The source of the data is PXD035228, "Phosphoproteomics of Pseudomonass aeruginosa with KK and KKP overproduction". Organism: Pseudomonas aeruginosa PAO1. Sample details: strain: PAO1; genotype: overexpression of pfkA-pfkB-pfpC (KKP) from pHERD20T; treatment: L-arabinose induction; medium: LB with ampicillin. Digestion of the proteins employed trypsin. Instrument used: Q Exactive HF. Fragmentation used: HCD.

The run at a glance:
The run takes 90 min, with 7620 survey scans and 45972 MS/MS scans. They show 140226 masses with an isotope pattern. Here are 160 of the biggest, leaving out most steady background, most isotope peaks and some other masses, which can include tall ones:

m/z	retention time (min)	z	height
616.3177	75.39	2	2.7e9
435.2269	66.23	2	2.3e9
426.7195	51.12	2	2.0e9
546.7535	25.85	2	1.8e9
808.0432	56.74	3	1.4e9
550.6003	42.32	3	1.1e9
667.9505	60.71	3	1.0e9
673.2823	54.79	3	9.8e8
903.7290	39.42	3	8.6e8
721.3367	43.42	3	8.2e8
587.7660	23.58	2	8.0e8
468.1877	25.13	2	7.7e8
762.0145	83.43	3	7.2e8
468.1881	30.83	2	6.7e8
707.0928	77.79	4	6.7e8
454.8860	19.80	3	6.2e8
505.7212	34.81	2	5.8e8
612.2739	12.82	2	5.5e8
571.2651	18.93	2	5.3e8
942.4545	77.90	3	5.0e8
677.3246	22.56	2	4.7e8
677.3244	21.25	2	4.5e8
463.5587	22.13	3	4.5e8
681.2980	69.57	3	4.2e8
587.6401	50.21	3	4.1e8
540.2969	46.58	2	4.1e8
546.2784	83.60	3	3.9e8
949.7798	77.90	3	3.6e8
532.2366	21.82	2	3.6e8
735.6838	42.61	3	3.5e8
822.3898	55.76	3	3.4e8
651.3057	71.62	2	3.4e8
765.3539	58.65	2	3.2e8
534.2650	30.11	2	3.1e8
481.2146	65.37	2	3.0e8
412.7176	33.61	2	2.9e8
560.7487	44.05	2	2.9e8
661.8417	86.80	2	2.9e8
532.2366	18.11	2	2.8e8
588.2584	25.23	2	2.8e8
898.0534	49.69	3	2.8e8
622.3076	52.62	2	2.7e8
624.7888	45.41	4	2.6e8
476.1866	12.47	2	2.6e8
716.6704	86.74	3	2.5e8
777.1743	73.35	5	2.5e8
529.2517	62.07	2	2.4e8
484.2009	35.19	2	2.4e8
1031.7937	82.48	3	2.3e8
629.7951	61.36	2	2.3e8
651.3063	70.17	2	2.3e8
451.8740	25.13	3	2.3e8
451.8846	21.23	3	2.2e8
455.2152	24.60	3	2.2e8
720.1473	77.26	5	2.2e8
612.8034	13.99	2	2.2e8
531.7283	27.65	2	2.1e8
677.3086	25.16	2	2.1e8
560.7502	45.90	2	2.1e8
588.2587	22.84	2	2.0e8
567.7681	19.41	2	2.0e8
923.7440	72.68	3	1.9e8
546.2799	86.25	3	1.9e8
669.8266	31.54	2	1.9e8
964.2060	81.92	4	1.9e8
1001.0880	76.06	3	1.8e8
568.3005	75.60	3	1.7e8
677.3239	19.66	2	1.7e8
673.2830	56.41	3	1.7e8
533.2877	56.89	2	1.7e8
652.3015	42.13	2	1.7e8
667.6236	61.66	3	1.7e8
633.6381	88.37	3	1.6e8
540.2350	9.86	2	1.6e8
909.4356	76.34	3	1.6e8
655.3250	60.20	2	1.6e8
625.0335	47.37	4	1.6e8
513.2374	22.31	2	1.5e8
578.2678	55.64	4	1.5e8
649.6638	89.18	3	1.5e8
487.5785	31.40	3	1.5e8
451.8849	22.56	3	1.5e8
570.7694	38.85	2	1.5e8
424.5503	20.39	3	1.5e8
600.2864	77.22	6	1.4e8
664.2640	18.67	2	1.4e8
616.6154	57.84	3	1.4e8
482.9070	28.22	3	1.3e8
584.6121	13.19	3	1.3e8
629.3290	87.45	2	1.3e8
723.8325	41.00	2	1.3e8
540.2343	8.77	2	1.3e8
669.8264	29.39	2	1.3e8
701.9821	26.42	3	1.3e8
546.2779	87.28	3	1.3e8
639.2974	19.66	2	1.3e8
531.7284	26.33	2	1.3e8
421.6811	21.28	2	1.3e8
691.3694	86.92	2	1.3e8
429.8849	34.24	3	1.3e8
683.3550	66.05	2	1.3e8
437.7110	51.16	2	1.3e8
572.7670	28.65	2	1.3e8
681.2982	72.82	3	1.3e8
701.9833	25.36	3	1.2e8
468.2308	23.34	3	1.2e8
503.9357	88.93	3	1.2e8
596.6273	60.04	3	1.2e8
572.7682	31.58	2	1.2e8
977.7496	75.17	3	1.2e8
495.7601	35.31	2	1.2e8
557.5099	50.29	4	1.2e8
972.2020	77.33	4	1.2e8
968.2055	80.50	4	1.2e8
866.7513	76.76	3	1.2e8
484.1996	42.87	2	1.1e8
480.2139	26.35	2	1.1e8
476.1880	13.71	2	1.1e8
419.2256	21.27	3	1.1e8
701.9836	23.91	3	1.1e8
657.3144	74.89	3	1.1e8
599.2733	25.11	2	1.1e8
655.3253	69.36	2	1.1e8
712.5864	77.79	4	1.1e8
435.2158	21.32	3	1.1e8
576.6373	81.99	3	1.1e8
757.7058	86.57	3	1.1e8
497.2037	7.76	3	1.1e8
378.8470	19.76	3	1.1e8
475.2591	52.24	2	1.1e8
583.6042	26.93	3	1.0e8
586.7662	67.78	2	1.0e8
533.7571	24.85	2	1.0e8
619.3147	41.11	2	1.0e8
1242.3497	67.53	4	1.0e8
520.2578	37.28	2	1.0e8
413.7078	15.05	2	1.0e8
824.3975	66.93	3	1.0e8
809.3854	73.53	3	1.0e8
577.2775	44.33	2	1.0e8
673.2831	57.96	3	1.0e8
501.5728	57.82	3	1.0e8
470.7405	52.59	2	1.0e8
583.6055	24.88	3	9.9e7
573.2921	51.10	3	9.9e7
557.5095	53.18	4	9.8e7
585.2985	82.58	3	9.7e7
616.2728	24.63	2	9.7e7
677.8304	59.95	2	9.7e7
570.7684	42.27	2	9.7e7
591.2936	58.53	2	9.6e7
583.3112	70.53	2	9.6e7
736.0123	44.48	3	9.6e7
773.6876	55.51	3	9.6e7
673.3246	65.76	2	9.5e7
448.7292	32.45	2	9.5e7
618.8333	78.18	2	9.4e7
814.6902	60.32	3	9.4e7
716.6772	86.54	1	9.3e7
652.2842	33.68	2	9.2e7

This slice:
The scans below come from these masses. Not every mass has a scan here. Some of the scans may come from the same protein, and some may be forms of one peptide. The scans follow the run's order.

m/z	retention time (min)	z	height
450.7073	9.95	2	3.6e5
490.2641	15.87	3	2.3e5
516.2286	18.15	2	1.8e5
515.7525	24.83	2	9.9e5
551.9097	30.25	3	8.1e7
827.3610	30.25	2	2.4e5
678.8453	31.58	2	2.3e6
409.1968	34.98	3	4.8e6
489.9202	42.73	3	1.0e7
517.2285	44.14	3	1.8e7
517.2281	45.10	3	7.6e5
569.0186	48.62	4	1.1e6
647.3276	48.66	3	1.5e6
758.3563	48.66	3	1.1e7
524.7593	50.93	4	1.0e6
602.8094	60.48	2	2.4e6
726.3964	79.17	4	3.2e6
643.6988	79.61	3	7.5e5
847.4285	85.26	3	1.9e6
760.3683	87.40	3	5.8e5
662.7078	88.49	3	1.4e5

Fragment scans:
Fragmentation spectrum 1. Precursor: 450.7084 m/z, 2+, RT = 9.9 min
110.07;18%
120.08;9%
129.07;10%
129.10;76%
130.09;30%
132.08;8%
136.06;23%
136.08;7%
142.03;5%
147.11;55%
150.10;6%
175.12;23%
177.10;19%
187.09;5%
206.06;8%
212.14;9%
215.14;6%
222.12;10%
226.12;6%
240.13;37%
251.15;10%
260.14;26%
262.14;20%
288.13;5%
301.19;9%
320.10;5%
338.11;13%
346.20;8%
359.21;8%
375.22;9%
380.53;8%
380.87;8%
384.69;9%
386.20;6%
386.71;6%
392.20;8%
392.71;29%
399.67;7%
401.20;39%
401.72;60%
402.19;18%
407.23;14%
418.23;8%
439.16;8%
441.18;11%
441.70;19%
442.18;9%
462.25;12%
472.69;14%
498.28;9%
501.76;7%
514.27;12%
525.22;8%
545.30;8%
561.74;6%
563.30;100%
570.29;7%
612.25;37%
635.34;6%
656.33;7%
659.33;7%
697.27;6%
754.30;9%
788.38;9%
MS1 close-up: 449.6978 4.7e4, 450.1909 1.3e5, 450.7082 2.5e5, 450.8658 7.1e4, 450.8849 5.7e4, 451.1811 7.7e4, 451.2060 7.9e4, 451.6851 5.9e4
Suggested sequence: [Acetyl]-S[Phospho]KTSLDK, almost certain
Ion assignments:
mz,ion
147.11,y1 +K
262.14,y2 +D
375.22,y3 +L
462.25,y4 +S
563.30,y5 +T
346.20,y6^2+ +K
338.11,b2 +[Acetyl]-S[Phospho]K
439.16,b3 +T
754.30,b6 +SLD
129.10,y1-H2O
130.09,y1-NH3
545.30,y5-H2O
240.13,b2-H3PO4
320.10,b2-H2O
656.33,b6-H3PO4
401.72,p-H3PO4^2+
441.70,p-H2O^2+

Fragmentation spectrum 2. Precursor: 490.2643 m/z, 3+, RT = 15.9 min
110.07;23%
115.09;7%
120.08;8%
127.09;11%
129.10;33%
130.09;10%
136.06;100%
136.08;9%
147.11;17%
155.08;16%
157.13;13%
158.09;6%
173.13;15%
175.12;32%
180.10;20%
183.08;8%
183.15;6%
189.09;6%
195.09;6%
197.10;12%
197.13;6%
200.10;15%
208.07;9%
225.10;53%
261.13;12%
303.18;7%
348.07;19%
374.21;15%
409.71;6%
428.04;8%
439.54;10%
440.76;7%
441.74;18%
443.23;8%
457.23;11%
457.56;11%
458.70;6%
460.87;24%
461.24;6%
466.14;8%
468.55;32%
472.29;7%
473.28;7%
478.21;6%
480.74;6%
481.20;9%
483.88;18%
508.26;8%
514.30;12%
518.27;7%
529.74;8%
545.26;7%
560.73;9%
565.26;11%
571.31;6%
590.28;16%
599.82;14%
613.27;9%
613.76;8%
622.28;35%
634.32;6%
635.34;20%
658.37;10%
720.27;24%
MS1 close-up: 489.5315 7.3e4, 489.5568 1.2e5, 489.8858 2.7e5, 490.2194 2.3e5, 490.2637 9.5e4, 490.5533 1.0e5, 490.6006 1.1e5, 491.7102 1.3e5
Suggested sequence: AQAGHFAKANVAAGR, almost certain
Ion assignments:
mz,ion
175.12,y1 +R
303.18,y3 +AG
374.21,y4 +A
473.28,y5 +V
658.37,y7 +AN
571.31,y11^2+
599.82,y12^2+ +G
635.34,y13^2+ +A
200.10,b2 +AQ
158.09,y1-NH3
183.08,b2-NH3
110.07,imm(H)
120.08,imm(F)

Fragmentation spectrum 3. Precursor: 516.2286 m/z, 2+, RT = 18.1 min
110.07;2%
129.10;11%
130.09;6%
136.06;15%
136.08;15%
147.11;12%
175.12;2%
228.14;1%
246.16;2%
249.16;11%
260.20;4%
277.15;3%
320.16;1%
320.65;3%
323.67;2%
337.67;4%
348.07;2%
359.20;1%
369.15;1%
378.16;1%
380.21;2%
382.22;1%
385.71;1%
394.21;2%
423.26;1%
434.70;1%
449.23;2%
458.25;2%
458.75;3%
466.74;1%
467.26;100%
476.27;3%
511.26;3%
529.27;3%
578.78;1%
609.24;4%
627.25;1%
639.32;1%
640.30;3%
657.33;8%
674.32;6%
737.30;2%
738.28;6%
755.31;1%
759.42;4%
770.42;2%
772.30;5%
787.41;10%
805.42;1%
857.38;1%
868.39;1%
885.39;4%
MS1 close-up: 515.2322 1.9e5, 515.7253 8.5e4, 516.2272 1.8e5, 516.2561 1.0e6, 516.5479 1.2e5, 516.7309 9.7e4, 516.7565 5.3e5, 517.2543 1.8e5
Suggested sequence: no reliable match

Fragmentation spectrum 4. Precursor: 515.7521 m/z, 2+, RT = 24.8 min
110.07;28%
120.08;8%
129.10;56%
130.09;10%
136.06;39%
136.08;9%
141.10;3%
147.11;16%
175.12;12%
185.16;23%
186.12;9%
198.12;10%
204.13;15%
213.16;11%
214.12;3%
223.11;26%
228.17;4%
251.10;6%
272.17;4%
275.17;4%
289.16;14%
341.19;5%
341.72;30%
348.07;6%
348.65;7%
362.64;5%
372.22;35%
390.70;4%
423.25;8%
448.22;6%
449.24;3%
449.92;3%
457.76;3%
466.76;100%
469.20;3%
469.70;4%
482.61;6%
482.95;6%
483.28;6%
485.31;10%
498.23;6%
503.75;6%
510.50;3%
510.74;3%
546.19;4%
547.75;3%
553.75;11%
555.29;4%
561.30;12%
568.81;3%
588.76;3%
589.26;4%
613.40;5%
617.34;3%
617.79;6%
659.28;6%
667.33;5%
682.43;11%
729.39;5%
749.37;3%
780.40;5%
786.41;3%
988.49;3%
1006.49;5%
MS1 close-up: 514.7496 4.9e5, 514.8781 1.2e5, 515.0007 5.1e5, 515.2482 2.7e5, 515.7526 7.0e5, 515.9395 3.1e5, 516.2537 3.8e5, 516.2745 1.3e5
Suggested sequence: SYS[Phospho]KIPAGK, almost certain
Ion assignments:
mz,ion
147.11,y1 +K
204.13,y2 +G
275.17,y3 +A
372.22,y4 +P
485.31,y5 +I
613.40,y6 +K
780.40,y7 +S[Phospho]
390.70,y7^2+
251.10,b2 +SY
546.19,b4 +S[Phospho]K
659.28,b5 +I
129.10,y1-H2O
130.09,y1-NH3
186.12,y2-H2O
682.43,y7-H3PO4
341.72,y7-H3PO4^2+
423.25,y8-H3PO4^2+
448.22,b4-H3PO4
561.30,b5-H3PO4
729.39,b7-H3PO4
786.41,b8-H3PO4
223.11,a2
466.76,p-H3PO4^2+
136.08,imm(Y)

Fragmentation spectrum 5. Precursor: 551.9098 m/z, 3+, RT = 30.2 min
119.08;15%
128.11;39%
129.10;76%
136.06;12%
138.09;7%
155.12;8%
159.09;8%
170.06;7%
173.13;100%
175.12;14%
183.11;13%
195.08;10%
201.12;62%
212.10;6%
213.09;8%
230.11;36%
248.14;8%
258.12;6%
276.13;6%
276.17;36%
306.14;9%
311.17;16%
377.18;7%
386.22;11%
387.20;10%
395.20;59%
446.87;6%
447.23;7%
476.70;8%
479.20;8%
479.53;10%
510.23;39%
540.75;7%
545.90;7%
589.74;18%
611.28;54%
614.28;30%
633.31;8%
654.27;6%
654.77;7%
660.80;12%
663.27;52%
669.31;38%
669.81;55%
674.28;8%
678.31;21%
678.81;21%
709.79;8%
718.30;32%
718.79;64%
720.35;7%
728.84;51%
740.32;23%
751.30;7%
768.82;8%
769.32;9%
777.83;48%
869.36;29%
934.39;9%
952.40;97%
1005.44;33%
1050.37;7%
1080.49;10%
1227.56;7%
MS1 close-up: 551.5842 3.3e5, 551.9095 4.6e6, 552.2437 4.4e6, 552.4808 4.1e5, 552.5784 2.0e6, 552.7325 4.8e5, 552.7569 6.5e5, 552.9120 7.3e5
Suggested sequence: VTQFKT[Phospho]EETDGYR, almost certain
Ion assignments:
mz,ion
175.12,y1 +R
395.20,y3 +GY
510.23,y4 +D
611.28,y5 +T
306.14,y5^2+
740.32,y6 +E
869.36,y7 +E
1050.37,y8 +T[Phospho]
589.74,y9^2+ +K
663.27,y10^2+ +F
777.83,y12^2+ +TQ
201.12,b2 +VT
952.40,y8-H3PO4
476.70,y8-H3PO4^2+
1080.49,y9-H3PO4
540.75,y9-H3PO4^2+
1227.56,y10-H3PO4
614.28,y10-H3PO4^2+
654.27,y10-H2O^2+
678.31,y11-H3PO4^2+
718.30,y11-H2O^2+
718.79,y11-NH3^2+
728.84,y12-H3PO4^2+
768.82,y12-H2O^2+
183.11,b2-H2O
311.17,b3-H2O
173.13,a2
545.90,p-H2O^3+
212.10,int. TQ-H2O
230.11,int. TQ
248.14,int. QF-CO
276.13,int. QF
276.17,int. FK
377.18,int. TQF
654.77,y10-H2O^2+ isotope
678.81,y11-H3PO4^2+ isotope
769.32,y12-H2O^2+ isotope

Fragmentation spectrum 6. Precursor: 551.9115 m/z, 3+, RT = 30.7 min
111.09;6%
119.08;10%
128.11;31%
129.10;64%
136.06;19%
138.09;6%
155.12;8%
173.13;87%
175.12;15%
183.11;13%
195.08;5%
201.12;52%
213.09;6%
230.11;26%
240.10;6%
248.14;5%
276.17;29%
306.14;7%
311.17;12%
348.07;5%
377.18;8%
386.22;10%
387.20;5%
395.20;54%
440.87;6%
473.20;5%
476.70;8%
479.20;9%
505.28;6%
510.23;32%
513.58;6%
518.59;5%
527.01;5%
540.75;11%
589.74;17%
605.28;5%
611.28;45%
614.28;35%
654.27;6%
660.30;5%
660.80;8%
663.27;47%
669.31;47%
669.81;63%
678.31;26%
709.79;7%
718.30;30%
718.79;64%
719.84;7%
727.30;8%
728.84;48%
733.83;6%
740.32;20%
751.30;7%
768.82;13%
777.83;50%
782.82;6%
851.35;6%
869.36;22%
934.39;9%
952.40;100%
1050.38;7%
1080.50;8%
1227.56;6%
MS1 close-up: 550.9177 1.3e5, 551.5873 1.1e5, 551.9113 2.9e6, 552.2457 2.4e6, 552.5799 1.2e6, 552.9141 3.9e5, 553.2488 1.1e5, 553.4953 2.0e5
The same precursor as scan 5. Shared peaks include scan 5's y5, y5^2+, y6, y7, y8, y9^2+, y10^2+ and y12^2+.
Suggested sequence: VTQFKT[Phospho]EETDGYR, almost certain
Ion assignments:
mz,ion
175.12,y1 +R
395.20,y3 +GY
510.23,y4 +D
611.28,y5 +T
306.14,y5^2+
740.32,y6 +E
869.36,y7 +E
1050.38,y8 +T[Phospho]
589.74,y9^2+ +K
663.27,y10^2+ +F
727.30,y11^2+ +Q
777.83,y12^2+ +T
201.12,b2 +VT
851.35,y7-H2O
952.40,y8-H3PO4
476.70,y8-H3PO4^2+
1080.50,y9-H3PO4
540.75,y9-H3PO4^2+
1227.56,y10-H3PO4
614.28,y10-H3PO4^2+
654.27,y10-H2O^2+
678.31,y11-H3PO4^2+
718.30,y11-H2O^2+
718.79,y11-NH3^2+
728.84,y12-H3PO4^2+
768.82,y12-H2O^2+
183.11,b2-H2O
311.17,b3-H2O
173.13,a2
230.11,int. TQ
276.17,int. FK
377.18,int. TQF
505.28,int. TQFK

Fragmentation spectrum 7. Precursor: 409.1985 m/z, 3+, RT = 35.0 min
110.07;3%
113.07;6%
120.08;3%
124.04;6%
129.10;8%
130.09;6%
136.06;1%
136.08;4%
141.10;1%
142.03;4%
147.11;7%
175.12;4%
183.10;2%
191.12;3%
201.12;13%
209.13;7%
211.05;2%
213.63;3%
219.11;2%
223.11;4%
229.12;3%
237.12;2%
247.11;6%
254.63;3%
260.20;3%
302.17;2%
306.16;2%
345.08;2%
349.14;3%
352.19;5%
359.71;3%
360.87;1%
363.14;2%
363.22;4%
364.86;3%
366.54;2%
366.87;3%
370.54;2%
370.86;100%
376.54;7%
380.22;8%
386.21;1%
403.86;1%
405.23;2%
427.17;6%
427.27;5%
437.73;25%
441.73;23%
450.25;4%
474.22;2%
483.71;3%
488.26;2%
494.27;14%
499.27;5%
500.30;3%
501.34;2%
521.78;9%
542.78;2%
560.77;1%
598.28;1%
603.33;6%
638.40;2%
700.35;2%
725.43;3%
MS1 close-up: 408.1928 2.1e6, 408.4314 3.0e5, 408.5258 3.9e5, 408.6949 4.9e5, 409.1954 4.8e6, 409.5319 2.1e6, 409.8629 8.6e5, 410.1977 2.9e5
Suggested sequence: [Acetyl]-SY[Phospho]KSHQLIK, highly likely
Ion assignments:
mz,ion
147.11,y1 +K
260.20,y2 +I
501.34,y4 +QL
638.40,y5 +H
725.43,y6 +S
363.22,y6^2+
427.27,y7^2+ +K
363.14,b5^2+
427.17,b6^2+ +Q
483.71,b7^2+ +L
129.10,y1-H2O
130.09,y1-NH3
345.08,a2
376.54,p-H3PO4^3+
110.07,imm(H)
136.08,imm(Y)

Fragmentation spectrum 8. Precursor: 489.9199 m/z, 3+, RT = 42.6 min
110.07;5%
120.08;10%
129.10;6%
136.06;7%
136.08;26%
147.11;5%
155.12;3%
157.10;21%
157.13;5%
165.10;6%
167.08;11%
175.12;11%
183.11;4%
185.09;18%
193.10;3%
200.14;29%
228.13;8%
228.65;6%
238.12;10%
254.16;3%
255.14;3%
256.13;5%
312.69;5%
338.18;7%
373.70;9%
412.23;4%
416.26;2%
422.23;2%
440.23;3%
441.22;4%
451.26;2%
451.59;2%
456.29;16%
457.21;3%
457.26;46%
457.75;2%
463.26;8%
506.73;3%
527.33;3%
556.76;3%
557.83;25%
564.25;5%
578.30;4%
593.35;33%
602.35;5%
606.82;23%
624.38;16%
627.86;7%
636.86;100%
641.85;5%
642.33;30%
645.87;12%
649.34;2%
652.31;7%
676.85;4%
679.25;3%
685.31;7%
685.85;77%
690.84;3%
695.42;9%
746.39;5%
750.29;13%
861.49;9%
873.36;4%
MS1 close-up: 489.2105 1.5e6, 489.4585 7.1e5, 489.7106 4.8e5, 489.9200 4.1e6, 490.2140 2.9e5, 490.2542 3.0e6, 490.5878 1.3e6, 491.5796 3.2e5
Suggested sequence: PSAPRPS[Phospho]APAPLAR, almost certain
Ion assignments:
mz,ion
175.12,y1 +R
456.29,y4 +PLA
228.65,y4^2+
527.33,y5 +A
624.38,y6 +P
312.69,y6^2+
695.42,y7 +A
606.82,y11^2+
642.33,y12^2+ +A
685.85,y13^2+ +S
185.09,b2 +PS
256.13,b3 +A
255.14,b5^2+ +PR
506.73,b10^2+
861.49,y9-H3PO4
557.83,y11-H3PO4^2+
593.35,y12-H3PO4^2+
636.86,y13-H3PO4^2+
676.85,y13-H2O^2+
167.08,b2-H2O
238.12,b3-H2O
338.18,b7-H3PO4^2+
746.39,b8-H3PO4
373.70,b8-H3PO4^2+
422.23,b9-H3PO4^2+
457.75,b10-H3PO4^2+
157.10,a2
228.13,a3
457.26,p-H3PO4^3+
254.16,int. PR
412.23,int. SAPR

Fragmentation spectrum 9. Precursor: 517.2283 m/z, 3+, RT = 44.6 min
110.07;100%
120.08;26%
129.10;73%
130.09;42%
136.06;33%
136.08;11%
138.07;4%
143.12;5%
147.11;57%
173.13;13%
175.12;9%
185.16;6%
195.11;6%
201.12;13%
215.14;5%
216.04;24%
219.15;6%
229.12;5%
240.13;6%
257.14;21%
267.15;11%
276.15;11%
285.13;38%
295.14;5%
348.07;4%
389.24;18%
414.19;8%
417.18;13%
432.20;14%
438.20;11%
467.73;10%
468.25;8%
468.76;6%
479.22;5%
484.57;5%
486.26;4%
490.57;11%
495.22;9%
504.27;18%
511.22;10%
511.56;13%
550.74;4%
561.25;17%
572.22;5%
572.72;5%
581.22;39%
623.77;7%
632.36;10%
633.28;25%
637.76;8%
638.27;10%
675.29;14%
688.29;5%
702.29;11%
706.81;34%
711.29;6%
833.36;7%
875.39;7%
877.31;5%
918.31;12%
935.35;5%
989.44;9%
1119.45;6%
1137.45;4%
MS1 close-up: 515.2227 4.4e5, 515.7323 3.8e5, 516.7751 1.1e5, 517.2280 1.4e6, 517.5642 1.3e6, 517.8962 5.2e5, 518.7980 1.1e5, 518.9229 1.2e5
Suggested sequence: HFFENY[Phospho]KDLEK, almost certain
Ion assignments:
mz,ion
147.11,y1 +K
276.15,y2 +E
389.24,y3 +L
504.27,y4 +D
632.36,y5 +K
875.39,y6 +Y[Phospho]
438.20,y6^2+
989.44,y7 +N
495.22,y7^2+
633.28,y9^2+ +FE
706.81,y10^2+ +F
285.13,b2 +HF
432.20,b3 +F
561.25,b4 +E
675.29,b5 +N
918.31,b6 +Y[Phospho]
581.22,b8^2+ +KD
637.76,b9^2+ +L
702.29,b10^2+ +E
129.10,y1-H2O
130.09,y1-NH3
486.26,y4-H2O
550.74,y8-H2O^2+
414.19,b3-H2O
572.22,b8-H2O^2+
257.14,a2
484.57,p-H3PO4^3+
511.22,p-H2O^3+
511.56,p-NH3^3+
201.12,int. DL-CO
229.12,int. DL
267.15,int. FF-CO
295.14,int. FF
110.07,imm(H)
120.08,imm(F)
136.08,imm(Y)
216.04,imm(Y(ph))
572.72,b8-H2O^2+ isotope
638.27,b9^2+ isotope

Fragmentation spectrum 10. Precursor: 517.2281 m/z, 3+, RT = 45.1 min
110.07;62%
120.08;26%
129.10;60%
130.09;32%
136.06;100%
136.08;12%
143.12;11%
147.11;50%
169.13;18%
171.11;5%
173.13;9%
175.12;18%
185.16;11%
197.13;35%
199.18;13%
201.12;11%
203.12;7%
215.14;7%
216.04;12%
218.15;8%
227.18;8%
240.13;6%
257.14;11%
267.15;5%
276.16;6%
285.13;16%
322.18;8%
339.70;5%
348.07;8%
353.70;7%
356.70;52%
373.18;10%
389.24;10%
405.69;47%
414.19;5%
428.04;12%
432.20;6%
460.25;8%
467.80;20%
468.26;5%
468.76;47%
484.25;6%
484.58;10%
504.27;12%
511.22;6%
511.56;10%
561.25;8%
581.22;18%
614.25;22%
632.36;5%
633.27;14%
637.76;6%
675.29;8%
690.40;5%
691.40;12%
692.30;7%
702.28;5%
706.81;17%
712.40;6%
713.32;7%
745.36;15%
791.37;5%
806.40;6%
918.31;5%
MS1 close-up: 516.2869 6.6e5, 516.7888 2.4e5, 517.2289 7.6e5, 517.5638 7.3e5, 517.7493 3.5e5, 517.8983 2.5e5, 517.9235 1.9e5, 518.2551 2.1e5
Same precursor as scan 9. Shared peaks include that scan's b10^2+, y1, y2, y3, y4, y5, y9^2+ and y10^2+.
Suggested sequence: HFFENY[Phospho]KDLEK, almost certain
Ion assignments:
mz,ion
147.11,y1 +K
276.16,y2 +E
389.24,y3 +L
504.27,y4 +D
632.36,y5 +K
633.27,y9^2+
706.81,y10^2+ +F
285.13,b2 +HF
432.20,b3 +F
561.25,b4 +E
675.29,b5 +N
918.31,b6 +Y[Phospho]
581.22,b8^2+ +KD
637.76,b9^2+ +L
702.28,b10^2+ +E
129.10,y1-H2O
130.09,y1-NH3
414.19,b3-H2O
257.14,a2
511.22,p-H2O^3+
511.56,p-NH3^3+
110.07,imm(H)
120.08,imm(F)
136.08,imm(Y)
216.04,imm(Y(ph))

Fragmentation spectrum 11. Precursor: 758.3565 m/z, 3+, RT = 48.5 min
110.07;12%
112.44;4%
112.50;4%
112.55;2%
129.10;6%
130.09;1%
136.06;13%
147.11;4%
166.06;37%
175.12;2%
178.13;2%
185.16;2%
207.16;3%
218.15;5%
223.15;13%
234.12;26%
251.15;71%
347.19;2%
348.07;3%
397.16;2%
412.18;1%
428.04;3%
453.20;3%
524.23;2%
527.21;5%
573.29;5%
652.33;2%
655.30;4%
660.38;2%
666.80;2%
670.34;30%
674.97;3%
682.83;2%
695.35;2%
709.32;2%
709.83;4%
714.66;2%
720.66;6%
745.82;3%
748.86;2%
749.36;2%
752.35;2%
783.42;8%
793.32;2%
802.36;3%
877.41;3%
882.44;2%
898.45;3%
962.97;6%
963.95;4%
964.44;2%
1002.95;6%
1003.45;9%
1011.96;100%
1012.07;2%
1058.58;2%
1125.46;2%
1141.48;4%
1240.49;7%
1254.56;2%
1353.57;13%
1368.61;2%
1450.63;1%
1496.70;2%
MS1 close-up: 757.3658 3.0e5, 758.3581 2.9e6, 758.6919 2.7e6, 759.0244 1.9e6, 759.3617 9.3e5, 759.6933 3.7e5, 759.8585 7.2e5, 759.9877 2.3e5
Suggested sequence: IHPGDAADKNLY[Phospho]DLPPEEAK, almost certain
Ion assignments:
mz,ion
147.11,y1 +K
218.15,y2 +A
347.19,y3 +E
573.29,y5 +PE
670.34,y6 +P
783.42,y7 +L
898.45,y8 +D
1141.48,y9 +Y[Phospho]
1254.56,y10 +L
1368.61,y11 +N
1496.70,y12 +K
748.86,y12^2+
877.41,y15^2+ +AAD
1011.96,y18^2+ +PGD
674.97,y18^3+
720.66,y19^3+ +H
251.15,b2 +IH
745.82,b13^2+
802.36,b14^2+ +L
129.10,y1-H2O
130.09,y1-NH3
652.33,y6-H2O
1002.95,y18-H2O^2+
1003.45,y18-NH3^2+
223.15,a2
752.35,p-H2O^3+
412.18,int. PGDAA
453.20,int. PPEE
524.23,int. PPEEA
527.21,int. PGDAAD
110.07,imm(H)
749.36,y12^2+ isotope

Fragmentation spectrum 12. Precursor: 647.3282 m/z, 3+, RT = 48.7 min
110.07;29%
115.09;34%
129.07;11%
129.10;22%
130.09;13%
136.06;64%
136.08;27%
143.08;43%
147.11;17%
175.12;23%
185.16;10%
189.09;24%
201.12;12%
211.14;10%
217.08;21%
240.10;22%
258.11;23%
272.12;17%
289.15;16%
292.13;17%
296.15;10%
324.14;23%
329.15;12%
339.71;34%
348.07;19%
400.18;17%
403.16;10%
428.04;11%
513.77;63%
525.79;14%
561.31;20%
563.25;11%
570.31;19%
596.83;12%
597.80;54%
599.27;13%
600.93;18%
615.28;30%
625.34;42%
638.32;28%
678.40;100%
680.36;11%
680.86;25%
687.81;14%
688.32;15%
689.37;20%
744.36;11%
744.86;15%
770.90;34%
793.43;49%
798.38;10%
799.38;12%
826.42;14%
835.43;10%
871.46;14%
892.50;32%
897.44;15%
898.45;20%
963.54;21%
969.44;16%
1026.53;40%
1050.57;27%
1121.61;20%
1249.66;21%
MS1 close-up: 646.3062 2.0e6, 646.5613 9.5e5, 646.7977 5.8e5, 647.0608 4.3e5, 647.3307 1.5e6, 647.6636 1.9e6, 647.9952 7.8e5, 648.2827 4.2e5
Suggested sequence: AAEQYQGAASAVDPAHVVR, almost certain
Ion assignments:
mz,ion
175.12,y1 +R
678.40,y6
339.71,y6^2+
793.43,y7 +D
892.50,y8 +V
963.54,y9 +A
1050.57,y10 +S
525.79,y10^2+
1121.61,y11 +A
561.31,y11^2+
596.83,y12^2+ +A
1249.66,y13 +G
625.34,y13^2+
689.37,y14^2+ +Q
770.90,y15^2+ +Y
143.08,b2 +AA
272.12,b3 +E
400.18,b4 +Q
563.25,b5 +Y
680.36,y14-H2O^2+
680.86,y14-NH3^2+
826.42,y16-NH3^2+
115.09,a2
129.07,int. GA
240.10,int. EQ-H2O
258.11,int. EQ
292.13,int. QY
329.15,int. AEQ
110.07,imm(H)
136.08,imm(Y)

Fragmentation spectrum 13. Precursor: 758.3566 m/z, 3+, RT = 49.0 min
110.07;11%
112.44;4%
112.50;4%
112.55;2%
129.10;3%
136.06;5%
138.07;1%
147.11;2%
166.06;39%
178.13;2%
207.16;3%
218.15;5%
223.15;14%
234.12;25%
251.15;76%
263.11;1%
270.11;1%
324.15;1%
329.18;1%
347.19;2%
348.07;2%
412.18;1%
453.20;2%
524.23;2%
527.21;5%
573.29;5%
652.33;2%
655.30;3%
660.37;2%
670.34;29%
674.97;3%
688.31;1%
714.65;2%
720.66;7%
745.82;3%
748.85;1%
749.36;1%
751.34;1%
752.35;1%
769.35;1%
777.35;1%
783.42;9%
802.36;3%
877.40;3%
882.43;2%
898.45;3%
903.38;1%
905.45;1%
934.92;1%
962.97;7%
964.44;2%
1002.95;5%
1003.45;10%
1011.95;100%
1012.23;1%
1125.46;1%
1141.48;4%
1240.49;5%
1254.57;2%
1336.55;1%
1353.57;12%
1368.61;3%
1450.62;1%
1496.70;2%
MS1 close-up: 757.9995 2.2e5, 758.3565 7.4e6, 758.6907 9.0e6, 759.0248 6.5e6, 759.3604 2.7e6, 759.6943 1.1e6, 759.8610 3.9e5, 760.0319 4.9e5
The same precursor as scan 11. Shared peaks include scan 11's y10, y11, y12, y12^2+, y15^2+, y18^2+, y18^3+ and y19^3+.
Suggested sequence: IHPGDAADKNLY[Phospho]DLPPEEAK, almost certain
Ion assignments:
mz,ion
147.11,y1 +K
218.15,y2 +A
347.19,y3 +E
573.29,y5 +PE
670.34,y6 +P
783.42,y7 +L
898.45,y8 +D
1141.48,y9 +Y[Phospho]
1254.57,y10 +L
1368.61,y11 +N
1496.70,y12 +K
748.85,y12^2+
877.40,y15^2+ +AAD
934.92,y16^2+ +D
1011.95,y18^2+ +PG
674.97,y18^3+
720.66,y19^3+ +H
251.15,b2 +IH
777.35,b8
905.45,b9 +K
688.31,b12^2+ +NLY[Phospho]
745.82,b13^2+ +D
802.36,b14^2+ +L
129.10,y1-H2O
329.18,y3-H2O
652.33,y6-H2O
1002.95,y18-H2O^2+
1003.45,y18-NH3^2+
223.15,a2
749.36,a8
752.35,p-H2O^3+
270.11,int. PGD
324.15,int. PPE
412.18,int. PGDAA
453.20,int. PPEE
524.23,int. PPEEA
527.21,int. PGDAAD
110.07,imm(H)

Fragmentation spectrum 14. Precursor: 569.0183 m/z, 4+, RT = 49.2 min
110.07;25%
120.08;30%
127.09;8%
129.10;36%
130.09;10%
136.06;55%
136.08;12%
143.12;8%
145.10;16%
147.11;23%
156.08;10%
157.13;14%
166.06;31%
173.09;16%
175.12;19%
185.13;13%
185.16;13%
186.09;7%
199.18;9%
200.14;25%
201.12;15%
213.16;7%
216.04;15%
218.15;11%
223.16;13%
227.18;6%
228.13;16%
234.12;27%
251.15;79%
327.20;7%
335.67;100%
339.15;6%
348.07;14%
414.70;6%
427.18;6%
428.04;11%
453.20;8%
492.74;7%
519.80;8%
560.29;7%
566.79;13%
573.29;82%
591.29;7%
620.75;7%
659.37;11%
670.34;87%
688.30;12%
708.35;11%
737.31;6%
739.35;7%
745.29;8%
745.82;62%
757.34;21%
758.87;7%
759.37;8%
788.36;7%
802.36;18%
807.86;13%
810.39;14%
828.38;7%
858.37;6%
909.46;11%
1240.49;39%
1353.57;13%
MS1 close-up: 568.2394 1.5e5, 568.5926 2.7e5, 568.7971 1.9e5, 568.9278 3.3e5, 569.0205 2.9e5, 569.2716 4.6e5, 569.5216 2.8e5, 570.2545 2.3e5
The same neutral mass as scan 11, at another charge. The peaks in common include scan 11's b2, b13^2+, b14^2+, y1, y2, y5 and y6.
Suggested sequence: IHPGDAADKNLY[Phospho]DLPPEEAK, highly likely
Ion assignments:
mz,ion
147.11,y1 +K
218.15,y2 +A
573.29,y5 +PEE
670.34,y6 +P
335.67,y6^2+
251.15,b2 +IH
591.29,b6
566.79,b11^2+
688.30,b12^2+ +Y[Phospho]
745.82,b13^2+ +D
802.36,b14^2+ +L
129.10,y1-H2O
130.09,y1-NH3
200.14,y2-H2O
201.12,y2-NH3
223.16,a2
228.13,int. NL
427.18,int. PEEA
453.20,int. PPEE
110.07,imm(H)
136.08,imm(Y)
216.04,imm(Y(ph))

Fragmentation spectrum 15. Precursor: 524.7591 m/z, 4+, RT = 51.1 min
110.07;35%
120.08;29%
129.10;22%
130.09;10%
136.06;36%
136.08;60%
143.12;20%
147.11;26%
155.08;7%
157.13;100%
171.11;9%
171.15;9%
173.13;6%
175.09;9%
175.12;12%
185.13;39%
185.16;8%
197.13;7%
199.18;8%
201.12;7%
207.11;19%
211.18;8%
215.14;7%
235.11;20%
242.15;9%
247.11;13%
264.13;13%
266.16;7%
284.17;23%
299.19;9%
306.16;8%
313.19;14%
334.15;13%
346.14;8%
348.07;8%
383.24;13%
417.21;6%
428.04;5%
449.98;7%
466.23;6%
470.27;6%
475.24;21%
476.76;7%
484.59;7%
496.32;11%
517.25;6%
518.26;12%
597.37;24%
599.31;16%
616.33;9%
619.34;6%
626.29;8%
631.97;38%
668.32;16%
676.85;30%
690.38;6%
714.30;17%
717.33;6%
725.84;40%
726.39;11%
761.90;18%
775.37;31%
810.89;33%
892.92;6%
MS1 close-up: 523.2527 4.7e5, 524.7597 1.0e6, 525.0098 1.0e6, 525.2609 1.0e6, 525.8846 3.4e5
Suggested sequence: ALQYAVDNDRSS[Phospho]VTLVHK, about even; alternatively ALQYAVDNDRS[Phospho]SVTLVHK, about even
Ion assignments (top candidate):
mz,ion
147.11,y1 +K
284.17,y2 +H
383.24,y3 +V
496.32,y4 +L
597.37,y5 +T
299.19,y5^2+
668.32,y11^2+
725.84,y12^2+ +D
775.37,y13^2+ +V
517.25,y13^3+
810.89,y14^2+ +A
185.13,b2 +AL
313.19,b3 +Q
129.10,y1-H2O
130.09,y1-NH3
266.16,y2-H2O
619.34,y11-H3PO4^2+
676.85,y12-H3PO4^2+
717.33,y12-NH3^2+
761.90,y14-H3PO4^2+
157.13,a2
143.12,int. AV-CO
171.11,int. AV
173.13,int. VT-CO
197.13,int. TL-H2O
201.12,int. VT
207.11,int. YA-CO
215.14,int. TL
235.11,int. YA
242.15,int. LQ
110.07,imm(H)
136.08,imm(Y)

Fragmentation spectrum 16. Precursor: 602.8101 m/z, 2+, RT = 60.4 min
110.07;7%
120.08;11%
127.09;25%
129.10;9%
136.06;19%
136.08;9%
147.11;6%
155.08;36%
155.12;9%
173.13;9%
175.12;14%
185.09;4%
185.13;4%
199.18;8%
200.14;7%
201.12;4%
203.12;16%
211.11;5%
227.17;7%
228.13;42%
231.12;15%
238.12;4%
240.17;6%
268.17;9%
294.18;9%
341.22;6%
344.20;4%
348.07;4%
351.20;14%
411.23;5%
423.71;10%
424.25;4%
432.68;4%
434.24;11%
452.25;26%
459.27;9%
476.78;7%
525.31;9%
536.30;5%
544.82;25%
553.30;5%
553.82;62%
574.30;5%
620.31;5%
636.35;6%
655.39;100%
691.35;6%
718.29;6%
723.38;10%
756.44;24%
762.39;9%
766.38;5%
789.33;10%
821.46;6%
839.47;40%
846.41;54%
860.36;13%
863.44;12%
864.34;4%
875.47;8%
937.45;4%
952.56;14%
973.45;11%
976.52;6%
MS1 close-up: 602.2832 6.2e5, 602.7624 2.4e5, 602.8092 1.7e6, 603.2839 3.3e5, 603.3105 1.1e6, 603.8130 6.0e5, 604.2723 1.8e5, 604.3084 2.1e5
Suggested sequence: GPLT[Phospho]TPVGGGIR, almost certain
Ion assignments:
mz,ion
175.12,y1 +R
459.27,y5
655.39,y7 +PV
756.44,y8 +T
937.45,y9 +T[Phospho]
574.30,y11^2+ +PL
155.08,b2 +GP
268.17,b3 +L
839.47,y9-H3PO4
952.56,y10-H3PO4
476.78,y10-H3PO4^2+
525.31,y11-H3PO4^2+
351.20,b4-H3PO4
452.25,b5-H3PO4
127.09,a2
240.17,a3
553.82,p-H3PO4^2+
228.13,int. GGI

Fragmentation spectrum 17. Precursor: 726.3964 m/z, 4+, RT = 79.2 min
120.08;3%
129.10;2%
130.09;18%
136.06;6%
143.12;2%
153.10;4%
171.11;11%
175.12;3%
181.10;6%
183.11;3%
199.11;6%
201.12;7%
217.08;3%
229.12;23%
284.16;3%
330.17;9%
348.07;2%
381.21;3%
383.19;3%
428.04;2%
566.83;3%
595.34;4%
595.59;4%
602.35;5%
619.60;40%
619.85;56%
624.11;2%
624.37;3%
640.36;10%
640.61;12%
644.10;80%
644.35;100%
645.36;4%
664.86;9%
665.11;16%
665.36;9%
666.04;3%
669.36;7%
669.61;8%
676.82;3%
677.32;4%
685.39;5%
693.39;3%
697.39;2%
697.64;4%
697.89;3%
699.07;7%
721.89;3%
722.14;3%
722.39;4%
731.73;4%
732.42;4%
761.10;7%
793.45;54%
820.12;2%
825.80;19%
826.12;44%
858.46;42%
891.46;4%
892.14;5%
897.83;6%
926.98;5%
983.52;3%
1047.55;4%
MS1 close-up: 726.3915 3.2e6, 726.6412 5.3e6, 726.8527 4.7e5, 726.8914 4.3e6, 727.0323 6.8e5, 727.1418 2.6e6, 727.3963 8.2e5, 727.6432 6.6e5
Suggested sequence: LDTPPSVVQLASARPS[Phospho]APRPSAPAPLAR, more likely than not; alternatively LDTPPSVVQLAS[Phospho]ARPSAPRPSAPAPLAR, less likely
Ion assignments (top candidate):
mz,ion
175.12,y1 +R
566.83,y11^2+
602.35,y12^2+ +A
891.46,y17^2+
926.98,y18^2+ +A
983.52,y19^2+ +L
1047.55,y20^2+ +Q
731.73,y21^3+ +V
858.46,y25^3+
644.10,y25^4+
892.14,y26^3+ +T
229.12,b2 +LD
330.17,b3 +T
685.39,y14-H3PO4^2+
201.12,a2
721.89,p-H2O^4+
722.14,p-NH3^4+
284.16,int. PSV
381.21,int. PPSV
383.19,int. TPPS
644.35,y25^4+ isotope
722.39,p-NH3^4+ isotope

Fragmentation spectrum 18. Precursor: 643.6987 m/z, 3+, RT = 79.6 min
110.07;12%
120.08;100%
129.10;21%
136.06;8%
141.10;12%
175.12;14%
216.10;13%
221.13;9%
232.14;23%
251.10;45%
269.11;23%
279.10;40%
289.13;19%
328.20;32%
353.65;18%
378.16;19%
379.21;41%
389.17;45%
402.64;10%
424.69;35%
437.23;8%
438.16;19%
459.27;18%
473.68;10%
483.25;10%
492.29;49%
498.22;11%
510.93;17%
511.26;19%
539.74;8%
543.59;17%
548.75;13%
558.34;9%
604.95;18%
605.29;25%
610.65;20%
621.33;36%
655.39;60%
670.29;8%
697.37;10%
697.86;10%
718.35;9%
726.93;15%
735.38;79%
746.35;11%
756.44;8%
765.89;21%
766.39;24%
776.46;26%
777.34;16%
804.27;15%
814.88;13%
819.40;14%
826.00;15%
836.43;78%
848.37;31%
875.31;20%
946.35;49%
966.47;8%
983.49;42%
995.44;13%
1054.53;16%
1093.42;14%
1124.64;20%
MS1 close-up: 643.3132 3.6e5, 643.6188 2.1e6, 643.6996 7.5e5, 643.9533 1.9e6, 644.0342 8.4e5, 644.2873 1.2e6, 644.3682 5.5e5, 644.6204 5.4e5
Against scan 16, this peptide measures about 724.47 Da heavier. The peaks in common include scan 16's y1, y5, y7 and y8.
Suggested sequence: DYVVSIKGPLTTPVGGGIR, almost certain
Ion assignments:
mz,ion
175.12,y1 +R
459.27,y5
558.34,y6 +V
655.39,y7 +P
328.20,y7^2+
756.44,y8 +T
1124.64,y12
726.93,y15^2+ +SIK
776.46,y16^2+ +V
826.00,y17^2+ +V
279.10,b2 +DY
378.16,b3 +V
251.10,a2

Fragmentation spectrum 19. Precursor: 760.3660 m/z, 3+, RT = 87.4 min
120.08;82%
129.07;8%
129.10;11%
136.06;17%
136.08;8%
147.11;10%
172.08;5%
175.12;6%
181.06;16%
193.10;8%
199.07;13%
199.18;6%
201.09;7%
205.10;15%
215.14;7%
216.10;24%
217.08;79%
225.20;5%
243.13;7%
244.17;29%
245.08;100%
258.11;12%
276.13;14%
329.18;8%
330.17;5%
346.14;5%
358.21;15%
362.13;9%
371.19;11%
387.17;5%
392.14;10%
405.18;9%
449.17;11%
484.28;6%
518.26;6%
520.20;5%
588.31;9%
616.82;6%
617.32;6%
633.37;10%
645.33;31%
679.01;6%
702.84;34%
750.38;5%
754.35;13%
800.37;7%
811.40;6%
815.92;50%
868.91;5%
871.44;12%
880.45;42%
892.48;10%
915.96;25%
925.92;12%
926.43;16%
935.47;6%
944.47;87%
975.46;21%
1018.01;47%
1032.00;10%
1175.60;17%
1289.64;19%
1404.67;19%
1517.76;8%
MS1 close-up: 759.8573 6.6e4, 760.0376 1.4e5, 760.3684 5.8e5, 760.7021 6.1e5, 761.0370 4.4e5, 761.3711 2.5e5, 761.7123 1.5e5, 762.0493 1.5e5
Suggested sequence: DEFGAELLDGGPWMQFKNPK, almost certain
Ion assignments:
mz,ion
147.11,y1 +K
244.17,y2 +P
358.21,y3 +N
633.37,y5 +FK
892.48,y7 +MQ
1175.60,y9 +PW
588.31,y9^2+
616.82,y10^2+ +G
1289.64,y11 +G
645.33,y11^2+
1404.67,y12 +D
702.84,y12^2+
1517.76,y13 +L
815.92,y14^2+ +L
880.45,y15^2+ +E
915.96,y16^2+ +A
944.47,y17^2+ +G
1018.01,y18^2+ +F
679.01,y18^3+
245.08,b2 +DE
392.14,b3 +F
449.17,b4 +G
520.20,b5 +A
129.10,y1-H2O
750.38,y13-H2O^2+
871.44,y15-H2O^2+
935.47,y17-H2O^2+
217.08,a2
129.07,int. GA
201.09,int. AE
205.10,int. FG
215.14,int. EL-CO
243.13,int. EL
258.11,int. GAE
276.13,int. QF
371.19,int. GAEL
405.18,int. EFGA
120.08,imm(F)
617.32,y10^2+ isotope

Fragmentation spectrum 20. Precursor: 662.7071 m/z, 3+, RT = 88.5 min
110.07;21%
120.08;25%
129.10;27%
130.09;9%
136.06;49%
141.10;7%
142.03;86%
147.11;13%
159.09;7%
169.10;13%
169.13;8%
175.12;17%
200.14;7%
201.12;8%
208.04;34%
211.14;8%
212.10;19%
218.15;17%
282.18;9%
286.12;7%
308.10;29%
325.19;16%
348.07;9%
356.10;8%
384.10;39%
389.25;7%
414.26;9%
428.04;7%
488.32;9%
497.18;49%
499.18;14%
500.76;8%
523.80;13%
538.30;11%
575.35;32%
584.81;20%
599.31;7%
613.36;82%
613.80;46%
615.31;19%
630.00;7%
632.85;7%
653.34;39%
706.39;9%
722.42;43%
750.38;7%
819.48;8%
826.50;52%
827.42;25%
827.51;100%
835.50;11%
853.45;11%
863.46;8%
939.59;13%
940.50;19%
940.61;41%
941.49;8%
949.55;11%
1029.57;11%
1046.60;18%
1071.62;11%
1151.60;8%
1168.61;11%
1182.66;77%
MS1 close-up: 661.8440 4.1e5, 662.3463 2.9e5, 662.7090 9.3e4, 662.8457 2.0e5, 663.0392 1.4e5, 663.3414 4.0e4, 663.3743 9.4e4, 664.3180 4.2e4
Suggested sequence: KQLNDLDLPNLFSVTLR, almost certain
Ion assignments:
mz,ion
175.12,y1 +R
389.25,y3 +TL
488.32,y4 +V
575.35,y5 +S
722.42,y6 +F
835.50,y7 +L
949.55,y8 +N
1046.60,y9 +P
523.80,y9^2+
599.31,b5
827.42,b7 +LD
940.50,b8 +L
1151.60,b10 +PN
632.85,b11^2+ +L
706.39,b12^2+ +F
1029.57,y9-NH3
120.08,b2-H2O^2+

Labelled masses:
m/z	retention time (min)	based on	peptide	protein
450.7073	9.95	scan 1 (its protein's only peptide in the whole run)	[Acetyl]-S[Phospho]KTSLDK	serA (rests on one peptide)
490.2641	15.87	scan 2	AQAGHFAKANVAAGR	rplC
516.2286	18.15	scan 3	unlabelled	-
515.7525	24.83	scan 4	SYS[Phospho]KIPAGK	ppa
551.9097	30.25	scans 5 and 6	VTQFKT[Phospho]EETDGYR	rplC
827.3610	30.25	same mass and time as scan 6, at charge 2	VTQFKT[Phospho]EETDGYR	rplC
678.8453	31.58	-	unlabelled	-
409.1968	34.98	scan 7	[Acetyl]-SY[Phospho]KSHQLIK	glnA
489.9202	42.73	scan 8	PSAPRPS[Phospho]APAPLAR	mcpB
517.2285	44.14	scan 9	HFFENY[Phospho]KDLEK	ppa
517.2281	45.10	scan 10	HFFENY[Phospho]KDLEK	ppa
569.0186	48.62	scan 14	IHPGDAADKNLY[Phospho]DLPPEEAK	glnA
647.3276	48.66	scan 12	AAEQYQGAASAVDPAHVVR	nirS
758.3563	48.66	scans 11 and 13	IHPGDAADKNLY[Phospho]DLPPEEAK	glnA
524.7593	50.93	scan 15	ALQYAVDNDRSS[Phospho]VTLVHK (site uncertain)	icd
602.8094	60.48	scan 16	GPLT[Phospho]TPVGGGIR	icd
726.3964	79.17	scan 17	LDTPPSVVQLASARPS[Phospho]APRPSAPAPLAR (uncertain)	mcpB, if the peptide is right
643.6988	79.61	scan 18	DYVVSIKGPLTTPVGGGIR	icd
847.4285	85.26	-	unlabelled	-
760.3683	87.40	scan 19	DEFGAELLDGGPWMQFKNPK	icd
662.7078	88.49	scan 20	KQLNDLDLPNLFSVTLR	nirS

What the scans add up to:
- Scans 2, 5 and 6: 2 peptides of Large ribosomal subunit protein uL3 (rplC, Q9HWD5). These scans cover residues 35-47 and 64-78 of its 211 residues.
- Scans 4, 9 and 10: 2 peptides of Inorganic pyrophosphatase (ppa, Q9HWZ6). These scans cover residues 2-10 and 137-147 of its 175 residues.
- Scans 7, 11, 13 and 14: 2 peptides of Glutamine synthetase (glnA, Q9HU65). These scans cover residues 2-10 and 387-406 of its 469 residues.
- Scans 12 and 20: 2 peptides of Nitrite reductase (nirS, P24474). These scans cover residues 31-49 and 165-181 of its 568 residues.
- Scans 15, 16, 18 and 19: 4 peptides of Isocitrate dehydrogenase [NADP] (icd, Q02NB5). These scans cover residues 96-114, 215-232 and 253-272 of its 418 residues.